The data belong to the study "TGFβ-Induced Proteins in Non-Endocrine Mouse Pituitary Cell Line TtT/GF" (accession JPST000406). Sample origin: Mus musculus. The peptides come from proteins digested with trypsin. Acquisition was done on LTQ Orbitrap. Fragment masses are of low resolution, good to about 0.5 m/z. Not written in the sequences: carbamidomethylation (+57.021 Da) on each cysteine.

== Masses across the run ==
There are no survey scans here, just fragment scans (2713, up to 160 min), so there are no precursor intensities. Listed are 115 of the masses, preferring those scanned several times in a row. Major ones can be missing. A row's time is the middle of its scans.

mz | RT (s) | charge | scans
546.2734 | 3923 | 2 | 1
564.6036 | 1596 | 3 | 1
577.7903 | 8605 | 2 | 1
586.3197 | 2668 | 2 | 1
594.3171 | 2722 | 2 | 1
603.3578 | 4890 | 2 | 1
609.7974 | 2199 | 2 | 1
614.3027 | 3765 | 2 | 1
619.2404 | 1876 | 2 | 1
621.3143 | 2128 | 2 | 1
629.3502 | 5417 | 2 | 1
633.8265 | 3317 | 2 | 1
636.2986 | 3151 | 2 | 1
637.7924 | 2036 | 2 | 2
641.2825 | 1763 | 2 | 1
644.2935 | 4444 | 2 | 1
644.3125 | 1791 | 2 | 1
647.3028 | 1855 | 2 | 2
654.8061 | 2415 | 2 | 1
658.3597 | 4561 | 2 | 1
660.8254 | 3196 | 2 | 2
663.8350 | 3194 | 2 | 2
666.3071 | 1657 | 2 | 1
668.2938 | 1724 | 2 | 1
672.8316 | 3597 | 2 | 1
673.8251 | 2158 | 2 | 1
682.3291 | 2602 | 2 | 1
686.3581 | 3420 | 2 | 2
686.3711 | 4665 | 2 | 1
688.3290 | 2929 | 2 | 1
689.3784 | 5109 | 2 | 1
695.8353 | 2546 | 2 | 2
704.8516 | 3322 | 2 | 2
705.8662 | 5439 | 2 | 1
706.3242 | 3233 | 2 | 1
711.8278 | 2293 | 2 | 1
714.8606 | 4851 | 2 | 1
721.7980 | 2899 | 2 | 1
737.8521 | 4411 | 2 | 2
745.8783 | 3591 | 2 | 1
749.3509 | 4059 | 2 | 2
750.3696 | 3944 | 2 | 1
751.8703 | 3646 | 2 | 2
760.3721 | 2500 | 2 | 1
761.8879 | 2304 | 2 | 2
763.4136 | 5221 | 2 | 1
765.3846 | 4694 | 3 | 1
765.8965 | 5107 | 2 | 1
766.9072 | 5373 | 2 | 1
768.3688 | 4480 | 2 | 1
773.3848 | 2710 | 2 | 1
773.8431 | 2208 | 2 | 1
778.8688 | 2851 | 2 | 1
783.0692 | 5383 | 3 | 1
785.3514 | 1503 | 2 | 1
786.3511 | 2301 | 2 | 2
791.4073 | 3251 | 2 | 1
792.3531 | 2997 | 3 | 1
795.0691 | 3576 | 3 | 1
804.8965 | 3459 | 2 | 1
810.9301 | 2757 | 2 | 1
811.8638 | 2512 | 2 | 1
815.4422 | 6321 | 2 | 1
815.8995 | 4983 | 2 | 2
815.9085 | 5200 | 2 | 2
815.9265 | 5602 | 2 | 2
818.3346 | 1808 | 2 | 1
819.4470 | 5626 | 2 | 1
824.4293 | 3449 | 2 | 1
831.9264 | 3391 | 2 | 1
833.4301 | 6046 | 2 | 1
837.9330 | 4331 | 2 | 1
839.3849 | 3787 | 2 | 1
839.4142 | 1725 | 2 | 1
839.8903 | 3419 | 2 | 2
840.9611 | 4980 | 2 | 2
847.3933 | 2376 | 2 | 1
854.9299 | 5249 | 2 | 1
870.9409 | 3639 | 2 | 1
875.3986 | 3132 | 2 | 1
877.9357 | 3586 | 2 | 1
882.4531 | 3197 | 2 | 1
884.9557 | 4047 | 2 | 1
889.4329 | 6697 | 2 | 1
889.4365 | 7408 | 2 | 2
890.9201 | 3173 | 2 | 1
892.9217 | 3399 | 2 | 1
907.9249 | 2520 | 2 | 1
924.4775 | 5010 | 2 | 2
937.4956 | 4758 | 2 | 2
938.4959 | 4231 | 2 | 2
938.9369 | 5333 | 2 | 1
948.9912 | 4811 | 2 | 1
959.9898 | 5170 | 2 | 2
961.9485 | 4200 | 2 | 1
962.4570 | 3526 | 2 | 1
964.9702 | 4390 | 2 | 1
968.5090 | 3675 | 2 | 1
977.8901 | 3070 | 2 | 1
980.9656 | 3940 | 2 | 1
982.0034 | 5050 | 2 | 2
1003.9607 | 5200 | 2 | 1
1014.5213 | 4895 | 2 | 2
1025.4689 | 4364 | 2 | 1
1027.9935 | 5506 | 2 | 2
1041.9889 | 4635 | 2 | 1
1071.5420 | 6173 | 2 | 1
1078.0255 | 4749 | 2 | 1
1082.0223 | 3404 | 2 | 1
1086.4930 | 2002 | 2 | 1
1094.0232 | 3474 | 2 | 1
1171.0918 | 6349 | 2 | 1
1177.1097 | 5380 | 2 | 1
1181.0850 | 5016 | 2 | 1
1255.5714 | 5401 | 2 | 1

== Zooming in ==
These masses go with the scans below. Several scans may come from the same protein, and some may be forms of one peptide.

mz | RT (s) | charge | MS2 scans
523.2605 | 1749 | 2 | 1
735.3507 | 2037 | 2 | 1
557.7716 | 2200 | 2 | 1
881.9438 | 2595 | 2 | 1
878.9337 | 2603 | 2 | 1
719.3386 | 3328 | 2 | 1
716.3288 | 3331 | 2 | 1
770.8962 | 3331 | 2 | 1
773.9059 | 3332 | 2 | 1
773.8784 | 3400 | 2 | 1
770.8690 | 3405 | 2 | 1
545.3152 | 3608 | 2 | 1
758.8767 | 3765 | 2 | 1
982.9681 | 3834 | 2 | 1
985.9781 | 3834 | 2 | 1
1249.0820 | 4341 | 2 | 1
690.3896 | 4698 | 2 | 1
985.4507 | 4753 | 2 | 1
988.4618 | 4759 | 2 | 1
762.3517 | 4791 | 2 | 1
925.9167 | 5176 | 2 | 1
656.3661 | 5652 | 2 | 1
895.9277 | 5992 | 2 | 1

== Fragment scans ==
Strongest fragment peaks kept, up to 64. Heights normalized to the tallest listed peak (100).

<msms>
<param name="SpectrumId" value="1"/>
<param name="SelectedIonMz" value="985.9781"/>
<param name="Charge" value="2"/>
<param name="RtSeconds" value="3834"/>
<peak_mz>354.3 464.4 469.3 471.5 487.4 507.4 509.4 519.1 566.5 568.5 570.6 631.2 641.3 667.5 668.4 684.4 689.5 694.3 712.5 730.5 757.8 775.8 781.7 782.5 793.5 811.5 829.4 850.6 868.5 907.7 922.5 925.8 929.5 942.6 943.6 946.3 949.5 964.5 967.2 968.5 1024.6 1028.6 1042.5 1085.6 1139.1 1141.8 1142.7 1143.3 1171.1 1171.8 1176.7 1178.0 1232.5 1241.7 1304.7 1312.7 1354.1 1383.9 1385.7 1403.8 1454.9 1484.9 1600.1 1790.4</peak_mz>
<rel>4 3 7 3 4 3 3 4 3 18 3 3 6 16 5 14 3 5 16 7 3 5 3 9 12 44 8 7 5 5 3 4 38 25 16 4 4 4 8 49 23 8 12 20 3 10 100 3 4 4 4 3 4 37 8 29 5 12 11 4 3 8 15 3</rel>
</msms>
What it could be:
* GTGGVDTAAVGGVFDVSNADR[Label:13C(6)] | 0.99
Ions assigned: 354.3 is b5-H2O | 464.4 is y4-NH3 | 469.3 is b6-H2O | 487.4 is b6 | 568.5 is y5 | 641.3 is b8-H2O | 667.5 is y6 | 668.4 is y6 13C | 712.5 is b9-H2O | 730.5 is b9 | 782.5 is y7 | 811.5 is b10-H2O | 829.4 is b10 | 868.5 is b11-H2O | 929.5 is y8 | 1024.6 is b13-H2O | 1028.6 is y9 | 1042.5 is b13 | 1085.6 is y10 | 1142.7 is y11 | 1171.8 is b14-H2O | 1241.7 is y12 | 1304.7 is b15 | 1312.7 is y13 | 1383.9 is y14 | 1385.7 is b16-H2O | 1403.8 is b16 | 1484.9 is y15 | 1600.1 is y16

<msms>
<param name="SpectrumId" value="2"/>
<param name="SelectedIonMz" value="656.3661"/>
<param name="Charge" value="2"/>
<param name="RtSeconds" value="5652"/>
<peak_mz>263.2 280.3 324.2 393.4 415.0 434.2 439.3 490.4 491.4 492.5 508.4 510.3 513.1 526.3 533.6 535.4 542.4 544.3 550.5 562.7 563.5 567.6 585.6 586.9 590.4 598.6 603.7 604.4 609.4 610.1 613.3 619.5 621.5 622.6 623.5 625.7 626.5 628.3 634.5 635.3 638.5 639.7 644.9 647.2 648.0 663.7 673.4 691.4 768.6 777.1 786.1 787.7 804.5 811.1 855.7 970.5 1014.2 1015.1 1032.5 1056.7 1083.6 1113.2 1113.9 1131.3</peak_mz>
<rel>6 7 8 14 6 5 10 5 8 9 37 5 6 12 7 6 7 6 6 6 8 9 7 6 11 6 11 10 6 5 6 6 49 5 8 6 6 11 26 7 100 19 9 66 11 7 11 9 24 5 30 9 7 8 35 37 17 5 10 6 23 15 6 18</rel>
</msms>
What it could be:
* EVLDSFLDLVR[Label:13C(6)] | 0.99
Ions assigned: 263.2 is y2-NH3 | 280.3 is y2 | 324.2 is b3-H2O | 393.4 is y3 | 439.3 is b4-H2O | 490.4 is y4-H2O | 491.4 is y4-NH3 | 508.4 is y4 | 526.3 is b5-H2O | 542.4 is y9++ | 544.3 is b5 | 604.4 is y5-NH3 | 621.5 is y5 | 622.6 is y5 13C | 647.2 is precursor-H2O++ | 673.4 is b6-H2O | 691.4 is b6 | 768.6 is y6 | 804.5 is b7 | 855.7 is y7 | 970.5 is y8 | 1032.5 is b9 | 1083.6 is y9

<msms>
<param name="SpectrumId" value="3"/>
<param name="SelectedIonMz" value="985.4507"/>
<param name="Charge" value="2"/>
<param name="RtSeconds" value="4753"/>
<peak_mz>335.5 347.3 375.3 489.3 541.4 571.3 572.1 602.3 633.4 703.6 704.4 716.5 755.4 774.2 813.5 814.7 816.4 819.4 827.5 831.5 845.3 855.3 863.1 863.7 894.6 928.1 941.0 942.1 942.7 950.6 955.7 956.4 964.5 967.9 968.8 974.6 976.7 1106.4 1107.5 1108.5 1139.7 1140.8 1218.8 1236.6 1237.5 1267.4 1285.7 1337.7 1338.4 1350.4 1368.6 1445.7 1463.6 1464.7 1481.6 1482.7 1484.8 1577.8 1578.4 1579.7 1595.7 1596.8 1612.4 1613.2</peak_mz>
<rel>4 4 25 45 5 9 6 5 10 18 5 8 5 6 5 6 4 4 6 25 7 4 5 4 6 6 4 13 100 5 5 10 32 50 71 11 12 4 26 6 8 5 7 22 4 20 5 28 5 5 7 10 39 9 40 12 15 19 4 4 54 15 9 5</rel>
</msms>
What it could be:
* DGGQQFTEEFQTLNPMK | 0.99
Ions assigned: 375.3 is y3 | 489.3 is y4 | 602.3 is y5 | 633.4 is b6 | 703.6 is y6 | 716.5 is b7-H2O | 813.5 is y7-H2O | 831.5 is y7 | 845.3 is b8-H2O | 928.1 is y16++ | 974.6 is b9-H2O | 976.7 is precursor-H2O++ | 1107.5 is y9 | 1108.5 is y9 13C | 1139.7 is b10 | 1140.8 is b10 13C | 1218.8 is y10-H2O | 1236.6 is y10 | 1237.5 is y10 13C | 1267.4 is b11 | 1337.7 is y11 | 1368.6 is b12 | 1463.6 is b13-H2O | 1481.6 is b13 | 1482.7 is b13 13C | 1484.8 is y12 | 1577.8 is b14-H2O | 1595.7 is b14 | 1596.8 is b14 13C

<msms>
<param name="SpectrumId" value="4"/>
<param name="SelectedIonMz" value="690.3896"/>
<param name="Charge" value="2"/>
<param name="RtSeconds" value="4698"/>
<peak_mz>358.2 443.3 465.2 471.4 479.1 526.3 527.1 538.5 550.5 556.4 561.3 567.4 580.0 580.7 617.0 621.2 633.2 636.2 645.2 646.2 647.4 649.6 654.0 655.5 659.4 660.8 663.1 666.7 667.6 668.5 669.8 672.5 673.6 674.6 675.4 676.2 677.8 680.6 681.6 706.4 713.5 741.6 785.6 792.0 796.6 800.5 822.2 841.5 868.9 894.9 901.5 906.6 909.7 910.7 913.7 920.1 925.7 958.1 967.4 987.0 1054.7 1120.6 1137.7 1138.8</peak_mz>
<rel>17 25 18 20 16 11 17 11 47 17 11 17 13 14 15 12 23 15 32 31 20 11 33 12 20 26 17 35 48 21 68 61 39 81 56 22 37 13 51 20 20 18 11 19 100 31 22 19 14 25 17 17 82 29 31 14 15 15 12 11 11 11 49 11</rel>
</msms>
What it could be:
* LEDILESINSIK[Label:13C(6)] | 0.99
Ions assigned: 358.2 is b3 | 443.3 is a4 | 471.4 is b4 | 556.4 is a5 | 667.6 is y6 | 668.5 is y6 13C | 681.6 is precursor-H2O++ | 713.5 is b6 | 796.6 is y7 | 800.5 is b7 | 909.7 is y8 | 910.7 is y8 13C | 913.7 is b8 | 1137.7 is y10 | 1138.8 is y10 13C

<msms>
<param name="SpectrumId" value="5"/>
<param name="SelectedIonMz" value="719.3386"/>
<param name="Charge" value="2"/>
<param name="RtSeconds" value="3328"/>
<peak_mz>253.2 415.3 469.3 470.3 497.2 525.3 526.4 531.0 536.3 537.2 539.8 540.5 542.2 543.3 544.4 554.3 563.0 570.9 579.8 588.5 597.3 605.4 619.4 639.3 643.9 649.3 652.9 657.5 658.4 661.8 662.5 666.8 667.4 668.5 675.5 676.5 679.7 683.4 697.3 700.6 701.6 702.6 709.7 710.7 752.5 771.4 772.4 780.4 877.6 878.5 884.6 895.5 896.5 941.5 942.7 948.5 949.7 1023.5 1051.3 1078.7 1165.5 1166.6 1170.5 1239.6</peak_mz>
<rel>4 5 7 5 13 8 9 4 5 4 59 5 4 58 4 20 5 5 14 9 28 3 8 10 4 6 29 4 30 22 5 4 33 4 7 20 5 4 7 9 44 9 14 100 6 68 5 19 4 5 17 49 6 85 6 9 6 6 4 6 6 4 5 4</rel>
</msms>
What it could be:
* DEDHGILDQFSR[Label:13C(6)] | 0.99
Ions assigned: 415.3 is y3 | 469.3 is a4 | 497.2 is b4 | 525.3 is y4-H2O | 526.4 is y4-NH3 or a5 | 536.3 is b5-H2O | 539.8 is y9++ | 543.3 is y4 | 544.4 is y4 13C | 554.3 is b5 | 588.5 is y10-H2O++ | 597.3 is y10++ | 639.3 is a6 | 649.3 is b6-H2O | 652.9 is y11-H2O++ | 658.4 is y5 | 661.8 is y11++ | 667.4 is b6 | 668.5 is b6 13C | 710.7 is precursor-H2O++ | 771.4 is y6 | 772.4 is y6 13C | 780.4 is b7 | 877.6 is b8-H2O | 884.6 is y7 | 895.5 is b8 | 896.5 is b8 13C | 941.5 is y8 | 942.7 is y8 13C | 1023.5 is b9 | 1078.7 is y9 | 1170.5 is b10 | 1239.6 is b11-H2O

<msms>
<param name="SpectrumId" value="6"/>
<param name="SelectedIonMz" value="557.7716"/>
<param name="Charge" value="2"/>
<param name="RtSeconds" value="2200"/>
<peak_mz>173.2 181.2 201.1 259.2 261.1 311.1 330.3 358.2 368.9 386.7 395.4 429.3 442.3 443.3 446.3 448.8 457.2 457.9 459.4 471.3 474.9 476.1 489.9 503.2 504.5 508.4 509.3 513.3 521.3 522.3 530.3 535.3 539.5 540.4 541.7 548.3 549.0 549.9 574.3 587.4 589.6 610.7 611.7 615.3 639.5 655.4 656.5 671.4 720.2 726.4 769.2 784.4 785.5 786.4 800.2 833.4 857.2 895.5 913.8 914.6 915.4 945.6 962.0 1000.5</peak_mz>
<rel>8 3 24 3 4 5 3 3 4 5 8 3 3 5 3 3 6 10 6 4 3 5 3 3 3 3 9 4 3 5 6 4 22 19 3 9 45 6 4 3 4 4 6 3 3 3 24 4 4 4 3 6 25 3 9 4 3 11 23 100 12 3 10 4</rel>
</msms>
What it could be:
* AEEEFNIEK[Label:13C(6)] | 0.99
Ions assigned: 173.2 is a2 | 201.1 is b2 | 330.3 is b3 | 395.4 is y3 | 457.9 is y7++ | 459.4 is b4 | 509.3 is y4 | 549.0 is precursor-H2O++ | 639.5 is y5-NH3 | 656.5 is y5 | 785.5 is y6 | 786.4 is y6 13C | 833.4 is b7 | 914.6 is y7 | 915.4 is y7 13C

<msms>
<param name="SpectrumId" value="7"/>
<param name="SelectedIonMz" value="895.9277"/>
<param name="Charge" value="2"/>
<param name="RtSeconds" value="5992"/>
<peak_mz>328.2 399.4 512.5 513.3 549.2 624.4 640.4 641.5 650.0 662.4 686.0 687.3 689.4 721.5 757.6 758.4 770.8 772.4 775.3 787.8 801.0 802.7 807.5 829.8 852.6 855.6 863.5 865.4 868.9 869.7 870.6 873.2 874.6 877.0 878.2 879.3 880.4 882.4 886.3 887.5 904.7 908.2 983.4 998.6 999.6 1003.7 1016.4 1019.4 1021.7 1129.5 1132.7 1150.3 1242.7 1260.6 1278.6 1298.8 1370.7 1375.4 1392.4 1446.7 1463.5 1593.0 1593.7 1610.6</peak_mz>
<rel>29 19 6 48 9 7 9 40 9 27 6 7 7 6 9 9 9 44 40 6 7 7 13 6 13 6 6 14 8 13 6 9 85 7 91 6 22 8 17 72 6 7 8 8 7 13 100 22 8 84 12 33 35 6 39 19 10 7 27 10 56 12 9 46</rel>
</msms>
What it could be:
* ADYAQLLEDMQNAFR[Label:13C(6)] | 0.99
Ions assigned: 328.2 is y2 | 399.4 is y3 | 513.3 is y4 | 549.2 is b5 | 624.4 is y5-NH3 | 641.5 is y5 | 662.4 is b6 | 686.0 is y11++ | 721.5 is y12++ | 757.6 is b7-H2O | 772.4 is y6 | 775.3 is b7 | 886.3 is b8-H2O | 998.6 is y8-H2O | 1016.4 is y8 | 1019.4 is b9 | 1129.5 is y9 | 1150.3 is b10 | 1242.7 is y10 | 1260.6 is b11-H2O | 1278.6 is b11 | 1370.7 is y11 | 1392.4 is b12 | 1446.7 is b13-NH3 | 1463.5 is b13 | 1593.7 is b14-NH3 | 1610.6 is b14

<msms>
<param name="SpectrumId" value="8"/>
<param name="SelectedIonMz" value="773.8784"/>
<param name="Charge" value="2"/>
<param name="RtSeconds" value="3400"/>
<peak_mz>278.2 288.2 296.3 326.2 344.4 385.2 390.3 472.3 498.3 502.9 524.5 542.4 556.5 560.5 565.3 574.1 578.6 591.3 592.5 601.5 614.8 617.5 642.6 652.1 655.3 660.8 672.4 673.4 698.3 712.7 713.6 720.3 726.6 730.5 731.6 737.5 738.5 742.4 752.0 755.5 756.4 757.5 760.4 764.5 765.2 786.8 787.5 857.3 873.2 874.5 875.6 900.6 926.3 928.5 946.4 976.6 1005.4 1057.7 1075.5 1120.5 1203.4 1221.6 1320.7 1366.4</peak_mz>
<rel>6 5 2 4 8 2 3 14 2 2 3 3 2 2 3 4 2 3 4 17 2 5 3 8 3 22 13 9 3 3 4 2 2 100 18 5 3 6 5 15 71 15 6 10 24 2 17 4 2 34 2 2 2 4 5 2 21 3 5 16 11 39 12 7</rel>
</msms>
What it could be:
* LLVTDMSDAEQYR[Label:13C(6)] | 0.99
Ions assigned: 344.4 is y2 | 472.3 is y3 | 524.5 is b5-H2O | 542.4 is b5 | 601.5 is y4 | 652.1 is y11-H2O++ | 660.8 is y11++ | 672.4 is y5 | 742.4 is b7-H2O | 760.4 is b7 | 765.2 is precursor-H2O++ | 787.5 is y6 | 874.5 is y7 | 928.5 is b9-H2O | 946.4 is b9 | 1005.4 is y8 | 1057.7 is b10-H2O | 1075.5 is b10 | 1120.5 is y9 | 1203.4 is b11 or y10-H2O | 1221.6 is y10 | 1320.7 is y11

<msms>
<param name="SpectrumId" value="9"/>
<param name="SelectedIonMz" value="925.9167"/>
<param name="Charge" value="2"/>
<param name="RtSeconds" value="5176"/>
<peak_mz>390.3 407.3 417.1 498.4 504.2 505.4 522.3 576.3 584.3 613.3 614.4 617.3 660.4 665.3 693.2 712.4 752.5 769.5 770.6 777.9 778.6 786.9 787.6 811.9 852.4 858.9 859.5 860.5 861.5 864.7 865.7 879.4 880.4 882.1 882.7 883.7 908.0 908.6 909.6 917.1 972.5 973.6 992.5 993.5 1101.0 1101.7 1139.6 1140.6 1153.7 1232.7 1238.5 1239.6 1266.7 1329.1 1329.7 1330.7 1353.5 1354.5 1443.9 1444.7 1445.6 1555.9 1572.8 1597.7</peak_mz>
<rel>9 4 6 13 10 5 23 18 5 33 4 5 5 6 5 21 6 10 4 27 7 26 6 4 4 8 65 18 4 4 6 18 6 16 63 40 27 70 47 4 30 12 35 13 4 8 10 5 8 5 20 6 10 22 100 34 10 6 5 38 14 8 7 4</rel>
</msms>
What it could be:
* FMQDPMEIFVDDETK[Label:13C(6)] | 0.99
Ions assigned: 390.3 is b3-NH3 | 407.3 is b3 | 498.4 is y4 | 504.2 is b4-H2O | 522.3 is b4 | 613.3 is y5 | 614.4 is y5 13C | 665.3 is y11++ | 712.4 is y6 | 777.9 is y13-H2O++ | 786.9 is y13++ | 852.4 is y14++ | 859.5 is y7 | 860.5 is y7 13C | 879.4 is b7 | 880.4 is b7 13C | 917.1 is precursor-H2O++ | 972.5 is y8 | 973.6 is y8 13C | 992.5 is b8 | 993.5 is b8 13C | 1101.7 is y9 | 1139.6 is b9 | 1140.6 is b9 13C | 1232.7 is y10 | 1238.5 is b10 | 1239.6 is b10 13C | 1329.7 is y11 | 1330.7 is y11 13C | 1444.7 is y12 | 1445.6 is y12 13C | 1555.9 is y13-NH3 | 1572.8 is y13 | 1597.7 is b13

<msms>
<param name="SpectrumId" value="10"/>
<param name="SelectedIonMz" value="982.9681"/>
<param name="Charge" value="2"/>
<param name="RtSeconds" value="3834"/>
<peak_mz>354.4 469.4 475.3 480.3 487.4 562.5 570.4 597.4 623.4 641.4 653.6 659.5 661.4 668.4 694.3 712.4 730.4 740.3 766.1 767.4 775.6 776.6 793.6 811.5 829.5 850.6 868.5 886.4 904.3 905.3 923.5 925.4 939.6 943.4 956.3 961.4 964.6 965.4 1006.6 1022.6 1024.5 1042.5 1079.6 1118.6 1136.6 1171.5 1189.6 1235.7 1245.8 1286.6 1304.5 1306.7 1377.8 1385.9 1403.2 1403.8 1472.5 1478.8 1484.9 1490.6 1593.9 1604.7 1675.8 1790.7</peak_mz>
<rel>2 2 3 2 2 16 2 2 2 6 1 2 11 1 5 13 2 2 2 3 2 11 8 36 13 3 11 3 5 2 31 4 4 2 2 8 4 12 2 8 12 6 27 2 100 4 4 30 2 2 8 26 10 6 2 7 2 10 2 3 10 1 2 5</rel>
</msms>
Against scan 1, this peptide measures about 6.02 Da lighter. Shared peaks include scan 1's b9, b10, b15 and b16. Shifted by that mass: that scan's y5 to 562.5, y6 to 661.4, y7 to 776.6, y8 to 923.5, y9 to 1022.6.
What it could be:
* GTGGVDTAAVGGVFDVSNADR | 0.99
Ions assigned: 469.4 is b6-H2O | 475.3 is y4 | 562.5 is y5 | 570.4 is b7-H2O | 641.4 is b8-H2O | 659.5 is b8 | 661.4 is y6 | 712.4 is b9-H2O | 730.4 is b9 | 776.6 is y7 | 811.5 is b10-H2O | 829.5 is b10 | 868.5 is b11-H2O | 886.4 is b11 | 904.3 is y19++ | 923.5 is y8 | 925.4 is b12-H2O | 943.4 is b12 | 1022.6 is y9 | 1024.5 is b13-H2O | 1079.6 is y10 | 1136.6 is y11 | 1189.6 is b14 | 1235.7 is y12 | 1304.5 is b15 | 1306.7 is y13 | 1377.8 is y14 | 1385.9 is b16-H2O | 1403.8 is b16 | 1478.8 is y15 | 1593.9 is y16

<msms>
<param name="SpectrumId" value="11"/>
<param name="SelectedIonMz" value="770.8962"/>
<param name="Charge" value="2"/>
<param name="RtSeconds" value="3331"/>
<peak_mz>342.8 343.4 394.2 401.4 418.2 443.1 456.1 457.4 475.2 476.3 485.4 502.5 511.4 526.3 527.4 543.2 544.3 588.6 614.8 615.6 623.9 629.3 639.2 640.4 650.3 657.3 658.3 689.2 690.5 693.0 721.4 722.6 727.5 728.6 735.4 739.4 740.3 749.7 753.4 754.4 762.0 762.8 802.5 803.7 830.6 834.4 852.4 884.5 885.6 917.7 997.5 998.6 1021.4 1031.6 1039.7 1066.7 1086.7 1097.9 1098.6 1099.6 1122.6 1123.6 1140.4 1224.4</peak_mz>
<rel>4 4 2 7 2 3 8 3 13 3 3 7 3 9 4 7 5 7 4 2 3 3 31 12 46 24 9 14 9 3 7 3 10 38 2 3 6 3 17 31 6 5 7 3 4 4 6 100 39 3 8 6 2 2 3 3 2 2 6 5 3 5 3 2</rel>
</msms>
What it could be:
* AEEITIPADVTPER | 0.99
Ions assigned: 401.4 is y3 | 502.5 is y4 | 526.3 is b5-H2O | 629.3 is a6 | 639.2 is b6-H2O | 640.4 is b6-H2O 13C | 657.3 is b6 | 658.3 is b6 13C | 754.4 is b7 | 884.5 is y8 | 885.6 is y8 13C | 997.5 is y9 | 998.6 is y9 13C | 1039.7 is b10 | 1098.6 is y10 | 1099.6 is y10 13C | 1122.6 is b11-H2O

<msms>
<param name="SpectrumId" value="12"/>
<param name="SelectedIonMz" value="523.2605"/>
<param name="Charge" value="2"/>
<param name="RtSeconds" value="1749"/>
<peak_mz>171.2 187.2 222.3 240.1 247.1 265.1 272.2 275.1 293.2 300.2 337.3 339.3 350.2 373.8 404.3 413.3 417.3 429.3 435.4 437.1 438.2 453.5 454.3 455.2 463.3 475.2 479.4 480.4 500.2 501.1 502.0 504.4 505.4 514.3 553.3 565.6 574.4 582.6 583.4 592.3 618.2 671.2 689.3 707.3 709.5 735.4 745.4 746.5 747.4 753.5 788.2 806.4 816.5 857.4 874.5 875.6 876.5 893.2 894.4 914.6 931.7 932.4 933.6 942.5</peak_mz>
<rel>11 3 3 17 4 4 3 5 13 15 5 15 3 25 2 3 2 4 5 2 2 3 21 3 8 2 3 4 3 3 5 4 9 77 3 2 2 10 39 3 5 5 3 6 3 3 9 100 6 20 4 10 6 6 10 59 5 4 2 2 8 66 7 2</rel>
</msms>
What it could be:
* LGEYEDVSK[Label:13C(6)] | 0.99
Ions assigned: 171.2 is b2 | 222.3 is y2-H2O | 240.1 is y2 | 272.2 is a3 | 300.2 is b3 | 339.3 is y3 | 373.8 is y6++ | 454.3 is y4 | 455.2 is y4 13C | 463.3 is b4 | 514.3 is precursor-H2O++ | 574.4 is b5-H2O | 583.4 is y5 | 592.3 is b5 | 689.3 is b6-H2O | 707.3 is b6 | 746.5 is y6 | 747.4 is y6 13C | 806.4 is b7 | 857.4 is y7-H2O | 875.6 is y7 | 876.5 is y7 13C | 914.6 is y8-H2O | 932.4 is y8 | 933.6 is y8 13C

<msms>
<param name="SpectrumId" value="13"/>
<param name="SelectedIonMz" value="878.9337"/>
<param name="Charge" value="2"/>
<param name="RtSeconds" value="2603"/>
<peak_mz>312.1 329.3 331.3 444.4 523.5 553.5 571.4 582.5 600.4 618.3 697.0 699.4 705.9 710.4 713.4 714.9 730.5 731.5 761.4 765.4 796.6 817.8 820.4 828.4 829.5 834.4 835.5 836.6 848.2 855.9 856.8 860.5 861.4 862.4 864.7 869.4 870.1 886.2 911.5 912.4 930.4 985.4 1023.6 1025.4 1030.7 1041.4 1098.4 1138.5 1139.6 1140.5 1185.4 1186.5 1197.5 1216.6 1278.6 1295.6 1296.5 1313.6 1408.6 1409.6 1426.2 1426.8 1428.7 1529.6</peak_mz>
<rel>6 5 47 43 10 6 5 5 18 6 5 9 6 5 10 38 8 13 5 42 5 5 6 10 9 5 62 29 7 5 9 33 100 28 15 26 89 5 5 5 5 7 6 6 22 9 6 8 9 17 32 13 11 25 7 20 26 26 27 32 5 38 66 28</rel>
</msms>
What it could be:
* QVTPDGESDEVGVIPSK | 0.99
Ions assigned: 312.1 is b3-NH3 | 329.3 is b3 | 331.3 is y3 | 444.4 is y4 | 523.5 is b5-H2O | 571.4 is y11-H2O++ | 582.5 is y6-H2O | 600.4 is y6 | 699.4 is y7 | 705.9 is y14-H2O++ | 710.4 is b7-NH3 | 714.9 is y14++ | 765.4 is y15++ | 796.6 is b8-H2O | 828.4 is y8 | 870.1 is precursor-H2O++ | 911.5 is b9-H2O | 912.4 is b9-NH3 | 1030.7 is y10 | 1041.4 is b10-NH3 | 1139.6 is b11-H2O | 1140.5 is b11-NH3 | 1197.5 is b12-NH3 | 1216.6 is y12 | 1295.6 is b13-H2O | 1296.5 is b13-NH3 | 1313.6 is b13 | 1408.6 is b14-H2O | 1426.8 is b14 | 1428.7 is y14 | 1529.6 is y15

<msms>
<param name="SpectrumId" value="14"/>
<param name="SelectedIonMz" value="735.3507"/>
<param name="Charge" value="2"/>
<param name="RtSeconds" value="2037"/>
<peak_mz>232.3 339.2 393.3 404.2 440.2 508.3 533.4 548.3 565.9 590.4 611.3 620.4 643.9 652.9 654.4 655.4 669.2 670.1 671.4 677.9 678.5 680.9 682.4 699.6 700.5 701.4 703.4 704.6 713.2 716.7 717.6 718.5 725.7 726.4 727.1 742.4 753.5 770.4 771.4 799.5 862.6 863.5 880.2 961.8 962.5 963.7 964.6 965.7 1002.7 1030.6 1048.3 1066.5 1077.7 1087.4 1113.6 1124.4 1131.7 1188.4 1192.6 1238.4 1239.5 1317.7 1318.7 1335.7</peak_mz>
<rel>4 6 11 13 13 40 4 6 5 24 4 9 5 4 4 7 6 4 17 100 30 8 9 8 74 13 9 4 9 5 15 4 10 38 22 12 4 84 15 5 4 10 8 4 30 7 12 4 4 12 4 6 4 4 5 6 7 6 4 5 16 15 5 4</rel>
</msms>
What it could be:
* DR[Label:13C(6)]DDYVPYTGEK[Label:13C(6)] | 0.99
Ions assigned: 339.2 is y3 | 393.3 is b3 | 440.2 is y4 | 508.3 is b4 | 654.4 is b5-NH3 | 671.4 is b5 | 677.9 is y11++ | 682.4 is y6-H2O | 700.5 is y6 | 701.4 is y6 13C | 726.4 is precursor-H2O++ | 742.4 is a6 | 753.5 is b6-NH3 | 770.4 is b6 | 771.4 is b6 13C | 799.5 is y7 | 962.5 is y8 | 963.7 is y8 13C | 1030.6 is b8 | 1077.7 is y9 | 1113.6 is b9-H2O | 1131.7 is b9 | 1192.6 is y10 | 1317.7 is b11 | 1318.7 is b11 13C

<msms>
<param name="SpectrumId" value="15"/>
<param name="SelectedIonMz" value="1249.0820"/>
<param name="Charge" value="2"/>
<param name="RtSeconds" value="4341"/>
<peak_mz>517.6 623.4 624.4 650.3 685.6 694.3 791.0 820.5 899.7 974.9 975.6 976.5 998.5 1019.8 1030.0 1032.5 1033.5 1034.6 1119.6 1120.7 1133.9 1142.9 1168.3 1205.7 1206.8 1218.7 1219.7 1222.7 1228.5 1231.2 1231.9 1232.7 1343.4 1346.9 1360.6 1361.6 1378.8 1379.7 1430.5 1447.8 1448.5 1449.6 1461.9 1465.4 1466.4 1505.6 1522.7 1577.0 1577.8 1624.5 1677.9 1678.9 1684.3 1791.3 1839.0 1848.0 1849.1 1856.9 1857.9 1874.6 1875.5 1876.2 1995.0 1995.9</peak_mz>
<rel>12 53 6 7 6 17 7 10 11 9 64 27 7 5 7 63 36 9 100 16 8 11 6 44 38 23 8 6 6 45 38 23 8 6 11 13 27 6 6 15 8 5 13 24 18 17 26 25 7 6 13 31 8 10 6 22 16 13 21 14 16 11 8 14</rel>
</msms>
What it could be:
* NVMSAFGLTDDQVSGPPSAPTEDR[Label:13C(6)] | 0.99
Ions assigned: 623.4 is y5 | 624.4 is y5 13C | 650.3 is b6 | 694.3 is y6 | 820.5 is b8 | 975.6 is y9 | 976.5 is y9 13C | 1019.8 is b10-NH3 | 1032.5 is y10 | 1033.5 is y10 13C | 1119.6 is y11 | 1120.7 is y11 13C | 1142.9 is y22++ | 1218.7 is y12 | 1219.7 is y12 13C | 1346.9 is y13 | 1360.6 is b13-H2O | 1361.6 is b13-NH3 | 1378.8 is b13 | 1379.7 is b13 13C | 1447.8 is b14-H2O | 1461.9 is y14 | 1522.7 is b15 | 1577.0 is y15 | 1577.8 is y15 13C | 1677.9 is y16 | 1848.0 is y18 | 1849.1 is y18 13C | 1856.9 is b19-H2O | 1857.9 is b19-NH3 | 1995.0 is y19

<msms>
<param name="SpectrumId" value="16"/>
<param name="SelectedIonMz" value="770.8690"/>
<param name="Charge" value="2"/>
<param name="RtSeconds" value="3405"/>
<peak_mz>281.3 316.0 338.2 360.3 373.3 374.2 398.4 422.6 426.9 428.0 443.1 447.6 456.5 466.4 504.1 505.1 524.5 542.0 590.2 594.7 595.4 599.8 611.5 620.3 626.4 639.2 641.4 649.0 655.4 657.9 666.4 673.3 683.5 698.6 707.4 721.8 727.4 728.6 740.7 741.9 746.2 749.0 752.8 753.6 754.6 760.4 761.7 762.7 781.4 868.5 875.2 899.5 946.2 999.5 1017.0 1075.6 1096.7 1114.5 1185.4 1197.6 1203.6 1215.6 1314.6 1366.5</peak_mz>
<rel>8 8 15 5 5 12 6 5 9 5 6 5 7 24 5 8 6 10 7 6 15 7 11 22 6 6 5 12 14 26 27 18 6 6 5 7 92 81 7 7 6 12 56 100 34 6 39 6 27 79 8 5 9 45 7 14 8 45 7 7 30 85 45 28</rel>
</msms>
Relative to scan 8, the neutral mass is about 6.02 Da lighter. Recurring here: that scan's b7 and b10. Moved by the same mass: scan 8's y2 to 338.2, y3 to 466.4, y4 to 595.4, y5 to 666.4, y6 to 781.4.
What it could be:
* LLVTDMSDAEQYR | 0.99
Ions assigned: 338.2 is y2 | 466.4 is y3 | 524.5 is b5-H2O | 595.4 is y4 | 649.0 is y11-H2O++ | 655.4 is b6-H2O | 657.9 is y11++ | 666.4 is y5 | 673.3 is b6 | 760.4 is b7 | 761.7 is precursor-H2O++ | 781.4 is y6 | 868.5 is y7 | 999.5 is y8 | 1075.6 is b10 | 1114.5 is y9 | 1197.6 is y10-H2O | 1203.6 is b11 | 1215.6 is y10 | 1314.6 is y11

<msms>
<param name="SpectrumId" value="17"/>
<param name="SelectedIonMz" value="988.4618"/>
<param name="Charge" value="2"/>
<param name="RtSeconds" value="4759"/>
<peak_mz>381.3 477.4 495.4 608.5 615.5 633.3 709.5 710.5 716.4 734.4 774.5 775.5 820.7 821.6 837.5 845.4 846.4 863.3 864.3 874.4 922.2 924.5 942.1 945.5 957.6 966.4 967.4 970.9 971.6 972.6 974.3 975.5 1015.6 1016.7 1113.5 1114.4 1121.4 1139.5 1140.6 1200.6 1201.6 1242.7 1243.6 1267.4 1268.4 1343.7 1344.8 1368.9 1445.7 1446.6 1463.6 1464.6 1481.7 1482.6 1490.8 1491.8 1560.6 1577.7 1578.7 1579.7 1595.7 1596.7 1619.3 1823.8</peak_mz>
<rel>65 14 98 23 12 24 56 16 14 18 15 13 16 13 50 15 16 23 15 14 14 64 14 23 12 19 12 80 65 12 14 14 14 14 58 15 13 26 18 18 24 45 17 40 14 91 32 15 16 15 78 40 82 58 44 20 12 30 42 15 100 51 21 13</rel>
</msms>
Relative to scan 3, the neutral mass is about 6.02 Da heavier. The peaks in common include scan 3's b6, b10, b11, b13 and b14. Moved by the same mass: scan 3's y3 to 381.3, y4 to 495.4, y5 to 608.5, y6 to 709.5, y7 to 837.5.
What it could be:
* DGGQQFTEEFQTLNPMK[Label:13C(6)] | 0.99
Ions assigned: 381.3 is y3 | 495.4 is y4 | 608.5 is y5 | 633.3 is b6 | 709.5 is y6 | 710.5 is y6 13C | 716.4 is b7-H2O | 734.4 is b7 | 837.5 is y7 | 845.4 is b8-H2O | 846.4 is b8-NH3 | 863.3 is b8 | 864.3 is b8 13C | 1113.5 is y9 | 1114.4 is y9 13C | 1121.4 is b10-H2O | 1139.5 is b10 | 1140.6 is b10 13C | 1242.7 is y10 | 1243.6 is y10 13C | 1267.4 is b11 | 1268.4 is b11 13C | 1343.7 is y11 | 1344.8 is y11 13C | 1463.6 is b13-H2O | 1464.6 is b13-H2O 13C | 1481.7 is b13 | 1482.6 is b13 13C | 1490.8 is y12 | 1491.8 is y12 13C | 1577.7 is b14-H2O | 1578.7 is b14-NH3 | 1579.7 is b14-NH3 13C | 1595.7 is b14 | 1596.7 is b14 13C | 1823.8 is b16

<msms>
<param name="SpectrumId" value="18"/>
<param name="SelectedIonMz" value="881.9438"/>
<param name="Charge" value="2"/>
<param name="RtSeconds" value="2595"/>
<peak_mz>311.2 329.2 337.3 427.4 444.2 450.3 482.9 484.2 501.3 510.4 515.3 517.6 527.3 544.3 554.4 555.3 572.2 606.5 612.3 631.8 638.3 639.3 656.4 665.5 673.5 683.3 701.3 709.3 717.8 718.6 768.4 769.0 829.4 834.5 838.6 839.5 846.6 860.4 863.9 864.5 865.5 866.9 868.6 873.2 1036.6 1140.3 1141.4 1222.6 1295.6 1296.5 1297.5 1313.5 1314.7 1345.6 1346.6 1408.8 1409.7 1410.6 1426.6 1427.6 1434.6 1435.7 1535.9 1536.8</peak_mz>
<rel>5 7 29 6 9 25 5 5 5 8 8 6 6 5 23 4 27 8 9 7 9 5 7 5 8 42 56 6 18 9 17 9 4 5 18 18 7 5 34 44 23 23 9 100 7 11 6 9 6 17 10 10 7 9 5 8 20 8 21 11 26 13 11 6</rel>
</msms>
Compared with scan 13, the neutral mass is about 6.02 Da heavier. Shared peaks include scan 13's b3, b13 and b14. Shifted by that mass: that scan's y3 to 337.3, y4 to 450.3, y6 to 606.5, y8 to 834.5, y10 to 1036.6.
What it could be:
* QVTPDGESDEVGVIPSK[Label:13C(6)] | 0.99
Ions assigned: 311.2 is b3-H2O | 329.2 is b3 | 337.3 is y3 | 450.3 is y4 | 606.5 is y6 | 612.3 is y12++ | 709.3 is b7-H2O | 717.8 is y14++ | 768.4 is y15++ | 834.5 is y8 | 873.2 is precursor-H2O++ | 1036.6 is y10 | 1140.3 is b11-NH3 | 1141.4 is b11-NH3 13C | 1222.6 is y12 | 1295.6 is b13-H2O | 1296.5 is b13-NH3 | 1297.5 is b13-NH3 13C | 1313.5 is b13 | 1314.7 is b13 13C | 1408.8 is b14-H2O | 1409.7 is b14-NH3 | 1410.6 is b14-NH3 13C | 1426.6 is b14 | 1427.6 is b14 13C | 1434.6 is y14 | 1435.7 is y14 13C | 1535.9 is y15 | 1536.8 is y15 13C

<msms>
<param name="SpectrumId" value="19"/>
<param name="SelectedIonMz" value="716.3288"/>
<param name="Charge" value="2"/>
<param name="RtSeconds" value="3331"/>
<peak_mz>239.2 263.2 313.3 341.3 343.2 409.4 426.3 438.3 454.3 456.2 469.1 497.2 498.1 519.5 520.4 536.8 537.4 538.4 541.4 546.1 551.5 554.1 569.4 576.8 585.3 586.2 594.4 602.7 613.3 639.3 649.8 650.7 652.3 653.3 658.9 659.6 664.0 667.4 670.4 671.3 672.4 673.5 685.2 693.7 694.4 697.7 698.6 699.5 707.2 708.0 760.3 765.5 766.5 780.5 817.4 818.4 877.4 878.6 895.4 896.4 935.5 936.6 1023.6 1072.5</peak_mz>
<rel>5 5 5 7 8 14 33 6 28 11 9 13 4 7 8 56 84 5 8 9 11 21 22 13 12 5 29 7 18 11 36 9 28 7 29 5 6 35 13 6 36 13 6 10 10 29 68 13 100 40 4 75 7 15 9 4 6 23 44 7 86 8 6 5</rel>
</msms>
Compared with scan 5, the neutral mass is about 6.02 Da lighter. The peaks in common include that scan's b4, b5, b6, b7, b8 and b9. Moved by the same mass: that scan's y3 to 409.4, y4 to 537.4, y5 to 652.3, y6 to 765.5, y7 to 878.6.
What it could be:
* DEDHGILDQFSR | 0.99
Ions assigned: 409.4 is y3 | 469.1 is a4 | 497.2 is b4 | 498.1 is b4 13C | 519.5 is y4-H2O | 520.4 is y4-NH3 | 536.8 is y9++ | 537.4 is y4 | 538.4 is y4 13C | 554.1 is b5 | 594.4 is y10++ | 639.3 is a6 | 652.3 is y5 | 653.3 is y5 13C | 658.9 is y11++ | 667.4 is b6 | 707.2 is precursor-H2O++ | 765.5 is y6 | 766.5 is y6 13C | 780.5 is b7 | 877.4 is b8-H2O | 878.6 is y7 | 895.4 is b8 | 896.4 is b8 13C | 935.5 is y8 | 936.6 is y8 13C | 1023.6 is b9 | 1072.5 is y9

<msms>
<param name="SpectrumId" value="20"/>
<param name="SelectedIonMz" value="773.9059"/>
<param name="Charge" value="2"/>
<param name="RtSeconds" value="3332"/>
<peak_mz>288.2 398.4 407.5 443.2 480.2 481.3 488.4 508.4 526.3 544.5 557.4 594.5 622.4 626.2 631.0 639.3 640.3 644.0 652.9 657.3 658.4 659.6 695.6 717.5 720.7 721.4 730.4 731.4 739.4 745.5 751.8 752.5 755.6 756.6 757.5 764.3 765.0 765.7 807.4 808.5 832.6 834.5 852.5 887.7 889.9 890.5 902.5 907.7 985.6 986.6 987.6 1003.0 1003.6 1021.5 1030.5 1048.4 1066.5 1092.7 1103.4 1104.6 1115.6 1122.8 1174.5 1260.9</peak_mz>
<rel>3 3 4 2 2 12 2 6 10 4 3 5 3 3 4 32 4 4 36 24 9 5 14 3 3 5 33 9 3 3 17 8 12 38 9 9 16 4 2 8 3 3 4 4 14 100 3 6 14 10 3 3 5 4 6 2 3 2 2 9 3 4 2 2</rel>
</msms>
Compared with scan 11, this peptide measures about 6.02 Da heavier. Shared peaks include that scan's b6. Shifted by that mass: scan 11's y4 to 508.4, y8 to 890.5, y9 to 1003.6, y10 to 1104.6.
What it could be:
* AEEITIPADVTPER[Label:13C(6)] | 0.85
Ions assigned: 443.2 is b4 | 508.4 is y4 | 526.3 is b5-H2O | 639.3 is b6-H2O | 640.3 is b6-H2O 13C | 657.3 is b6 | 658.4 is b6 13C | 765.0 is precursor-H2O++ | 807.4 is b8-H2O | 890.5 is y8 | 985.6 is y9-H2O | 986.6 is y9-H2O 13C | 1003.6 is y9 | 1021.5 is b10-H2O | 1104.6 is y10

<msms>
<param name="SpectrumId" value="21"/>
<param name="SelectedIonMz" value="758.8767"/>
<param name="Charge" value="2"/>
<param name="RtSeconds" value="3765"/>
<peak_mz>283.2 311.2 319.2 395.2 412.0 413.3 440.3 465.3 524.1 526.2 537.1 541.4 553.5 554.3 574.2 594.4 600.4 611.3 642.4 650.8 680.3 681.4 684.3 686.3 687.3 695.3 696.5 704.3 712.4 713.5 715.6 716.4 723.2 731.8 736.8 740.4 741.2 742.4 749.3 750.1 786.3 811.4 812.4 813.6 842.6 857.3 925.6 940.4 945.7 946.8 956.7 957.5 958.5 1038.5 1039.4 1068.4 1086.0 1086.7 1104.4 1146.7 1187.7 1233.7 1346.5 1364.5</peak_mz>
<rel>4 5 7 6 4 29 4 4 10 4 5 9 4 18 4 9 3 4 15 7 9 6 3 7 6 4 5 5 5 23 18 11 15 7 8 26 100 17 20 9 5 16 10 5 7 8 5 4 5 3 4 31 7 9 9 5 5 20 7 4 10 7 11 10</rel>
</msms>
What it could be:
* ESLTEDEATQFLK[Label:13C(6)] | 0.99
Ions assigned: 395.2 is y3-H2O | 413.3 is y3 or b4-H2O | 541.4 is y4 | 594.4 is y10++ | 642.4 is y5 | 650.8 is y11++ | 696.5 is y6-NH3 | 713.5 is y6 | 786.3 is b7-H2O | 842.6 is y7 | 857.3 is b8-H2O | 940.4 is y8-NH3 | 957.5 is y8 | 1086.7 is y9 | 1104.4 is b10 | 1187.7 is y10 | 1233.7 is b11-H2O | 1346.5 is b12-H2O | 1364.5 is b12

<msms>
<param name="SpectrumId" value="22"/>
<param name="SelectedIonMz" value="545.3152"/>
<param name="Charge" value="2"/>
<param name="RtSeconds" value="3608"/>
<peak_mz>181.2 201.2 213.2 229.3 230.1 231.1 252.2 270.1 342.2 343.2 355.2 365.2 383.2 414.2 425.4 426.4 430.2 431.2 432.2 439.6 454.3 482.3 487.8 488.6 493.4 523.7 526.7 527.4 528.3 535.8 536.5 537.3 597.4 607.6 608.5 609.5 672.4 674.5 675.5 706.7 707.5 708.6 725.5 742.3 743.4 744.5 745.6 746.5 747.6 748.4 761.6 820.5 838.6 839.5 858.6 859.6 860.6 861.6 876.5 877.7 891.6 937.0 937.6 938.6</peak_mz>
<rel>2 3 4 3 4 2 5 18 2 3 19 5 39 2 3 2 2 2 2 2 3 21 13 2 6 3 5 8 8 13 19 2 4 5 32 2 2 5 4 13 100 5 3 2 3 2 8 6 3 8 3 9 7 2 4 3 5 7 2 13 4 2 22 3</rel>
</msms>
What it could be:
* DPGLVDQLVK[Label:13C(6)] | 0.99
Ions assigned: 213.2 is b2 | 270.1 is b3 | 355.2 is a4 | 383.2 is b4 | 482.3 is b5 | 487.8 is y9++ | 493.4 is y4 | 536.5 is precursor-H2O++ | 597.4 is b6 | 608.5 is y5 | 609.5 is y5 13C | 707.5 is y6 | 708.6 is y6 13C | 725.5 is b7 | 820.5 is y7 or b8-H2O | 838.6 is b8 | 839.5 is b8 13C | 860.6 is y8-NH3 | 877.7 is y8 | 937.6 is b9 | 938.6 is b9 13C

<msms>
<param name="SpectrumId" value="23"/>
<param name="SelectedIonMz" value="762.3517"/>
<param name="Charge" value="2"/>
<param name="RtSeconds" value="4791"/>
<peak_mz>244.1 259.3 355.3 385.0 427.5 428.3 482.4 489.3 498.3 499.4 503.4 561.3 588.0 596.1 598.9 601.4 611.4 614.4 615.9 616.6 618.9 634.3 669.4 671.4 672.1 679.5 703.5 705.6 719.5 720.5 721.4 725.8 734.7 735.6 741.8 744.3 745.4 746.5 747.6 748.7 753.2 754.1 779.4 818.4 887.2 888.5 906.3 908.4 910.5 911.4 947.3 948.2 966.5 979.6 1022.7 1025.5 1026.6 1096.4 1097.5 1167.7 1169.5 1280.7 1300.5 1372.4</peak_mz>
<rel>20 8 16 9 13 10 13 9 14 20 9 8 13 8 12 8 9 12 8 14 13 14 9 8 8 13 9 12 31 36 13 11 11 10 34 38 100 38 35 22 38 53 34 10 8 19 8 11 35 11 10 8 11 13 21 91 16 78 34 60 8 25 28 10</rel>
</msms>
What it could be:
* DQLAADMYNFMAK[Label:13C(6)] | 0.99
Ions assigned: 244.1 is b2 | 355.3 is y3 | 428.3 is b4 | 482.4 is b5-NH3 | 499.4 is b5 | 614.4 is b6 | 745.4 is b7 | 746.5 is b7 13C | 753.2 is precursor-H2O++ | 779.4 is y6 | 908.4 is b8 | 910.5 is y7 | 911.4 is y7 13C | 1025.5 is y8 | 1026.6 is y8 13C | 1096.4 is y9 | 1097.5 is y9 13C | 1167.7 is y10 | 1169.5 is b10 | 1280.7 is y11 | 1300.5 is b11

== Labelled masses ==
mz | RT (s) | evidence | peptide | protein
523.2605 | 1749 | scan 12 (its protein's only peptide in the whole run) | LGEYEDVSK[Label:13C(6)] | Tbcb (rests on one peptide)
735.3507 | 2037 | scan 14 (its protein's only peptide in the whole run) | DR[Label:13C(6)]DDYVPYTGEK[Label:13C(6)] | Tmod3 (rests on one peptide)
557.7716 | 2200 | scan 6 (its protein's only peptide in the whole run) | AEEEFNIEK[Label:13C(6)] | Atp6v1e1 (or a close relative) (rests on one peptide)
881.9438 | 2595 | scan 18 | QVTPDGESDEVGVIPSK[Label:13C(6)] | Dlg1
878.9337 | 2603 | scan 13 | QVTPDGESDEVGVIPSK | Dlg1
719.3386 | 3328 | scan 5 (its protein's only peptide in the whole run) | DEDHGILDQFSR[Label:13C(6)] | Pakap (rests on one peptide)
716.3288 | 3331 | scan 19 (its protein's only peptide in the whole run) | DEDHGILDQFSR | Pakap (rests on one peptide)
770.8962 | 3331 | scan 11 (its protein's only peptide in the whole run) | AEEITIPADVTPER | Rhot1 (rests on one peptide)
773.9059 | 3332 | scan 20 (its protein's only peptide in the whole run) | AEEITIPADVTPER[Label:13C(6)] | Rhot1 (rests on one peptide)
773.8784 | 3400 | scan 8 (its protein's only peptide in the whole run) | LLVTDMSDAEQYR[Label:13C(6)] | Hat1 (rests on one peptide)
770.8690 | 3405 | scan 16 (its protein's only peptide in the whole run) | LLVTDMSDAEQYR | Hat1 (rests on one peptide)
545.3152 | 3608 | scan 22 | DPGLVDQLVK[Label:13C(6)] | Sars1
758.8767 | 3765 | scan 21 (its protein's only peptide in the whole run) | ESLTEDEATQFLK[Label:13C(6)] | Dapk3 (rests on one peptide)
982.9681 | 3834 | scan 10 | GTGGVDTAAVGGVFDVSNADR | Ckb
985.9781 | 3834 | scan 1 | GTGGVDTAAVGGVFDVSNADR[Label:13C(6)] | Ckb
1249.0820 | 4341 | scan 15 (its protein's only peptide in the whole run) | NVMSAFGLTDDQVSGPPSAPTEDR[Label:13C(6)] | Tfg (rests on one peptide)
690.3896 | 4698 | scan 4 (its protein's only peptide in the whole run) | LEDILESINSIK[Label:13C(6)] | Tmed5 (rests on one peptide)
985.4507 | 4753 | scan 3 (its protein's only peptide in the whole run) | DGGQQFTEEFQTLNPMK | Gstz1 (rests on one peptide)
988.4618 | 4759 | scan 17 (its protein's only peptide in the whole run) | DGGQQFTEEFQTLNPMK[Label:13C(6)] | Gstz1 (rests on one peptide)
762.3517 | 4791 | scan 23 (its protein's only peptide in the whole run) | DQLAADMYNFMAK[Label:13C(6)] | Arhgap17 (rests on one peptide)
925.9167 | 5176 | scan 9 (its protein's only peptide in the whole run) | FMQDPMEIFVDDETK[Label:13C(6)] | Ddx39b (rests on one peptide)
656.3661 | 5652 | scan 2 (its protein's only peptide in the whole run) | EVLDSFLDLVR[Label:13C(6)] | Slc1a5 (rests on one peptide)
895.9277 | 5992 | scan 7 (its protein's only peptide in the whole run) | ADYAQLLEDMQNAFR[Label:13C(6)] | Atp6v1a (rests on one peptide)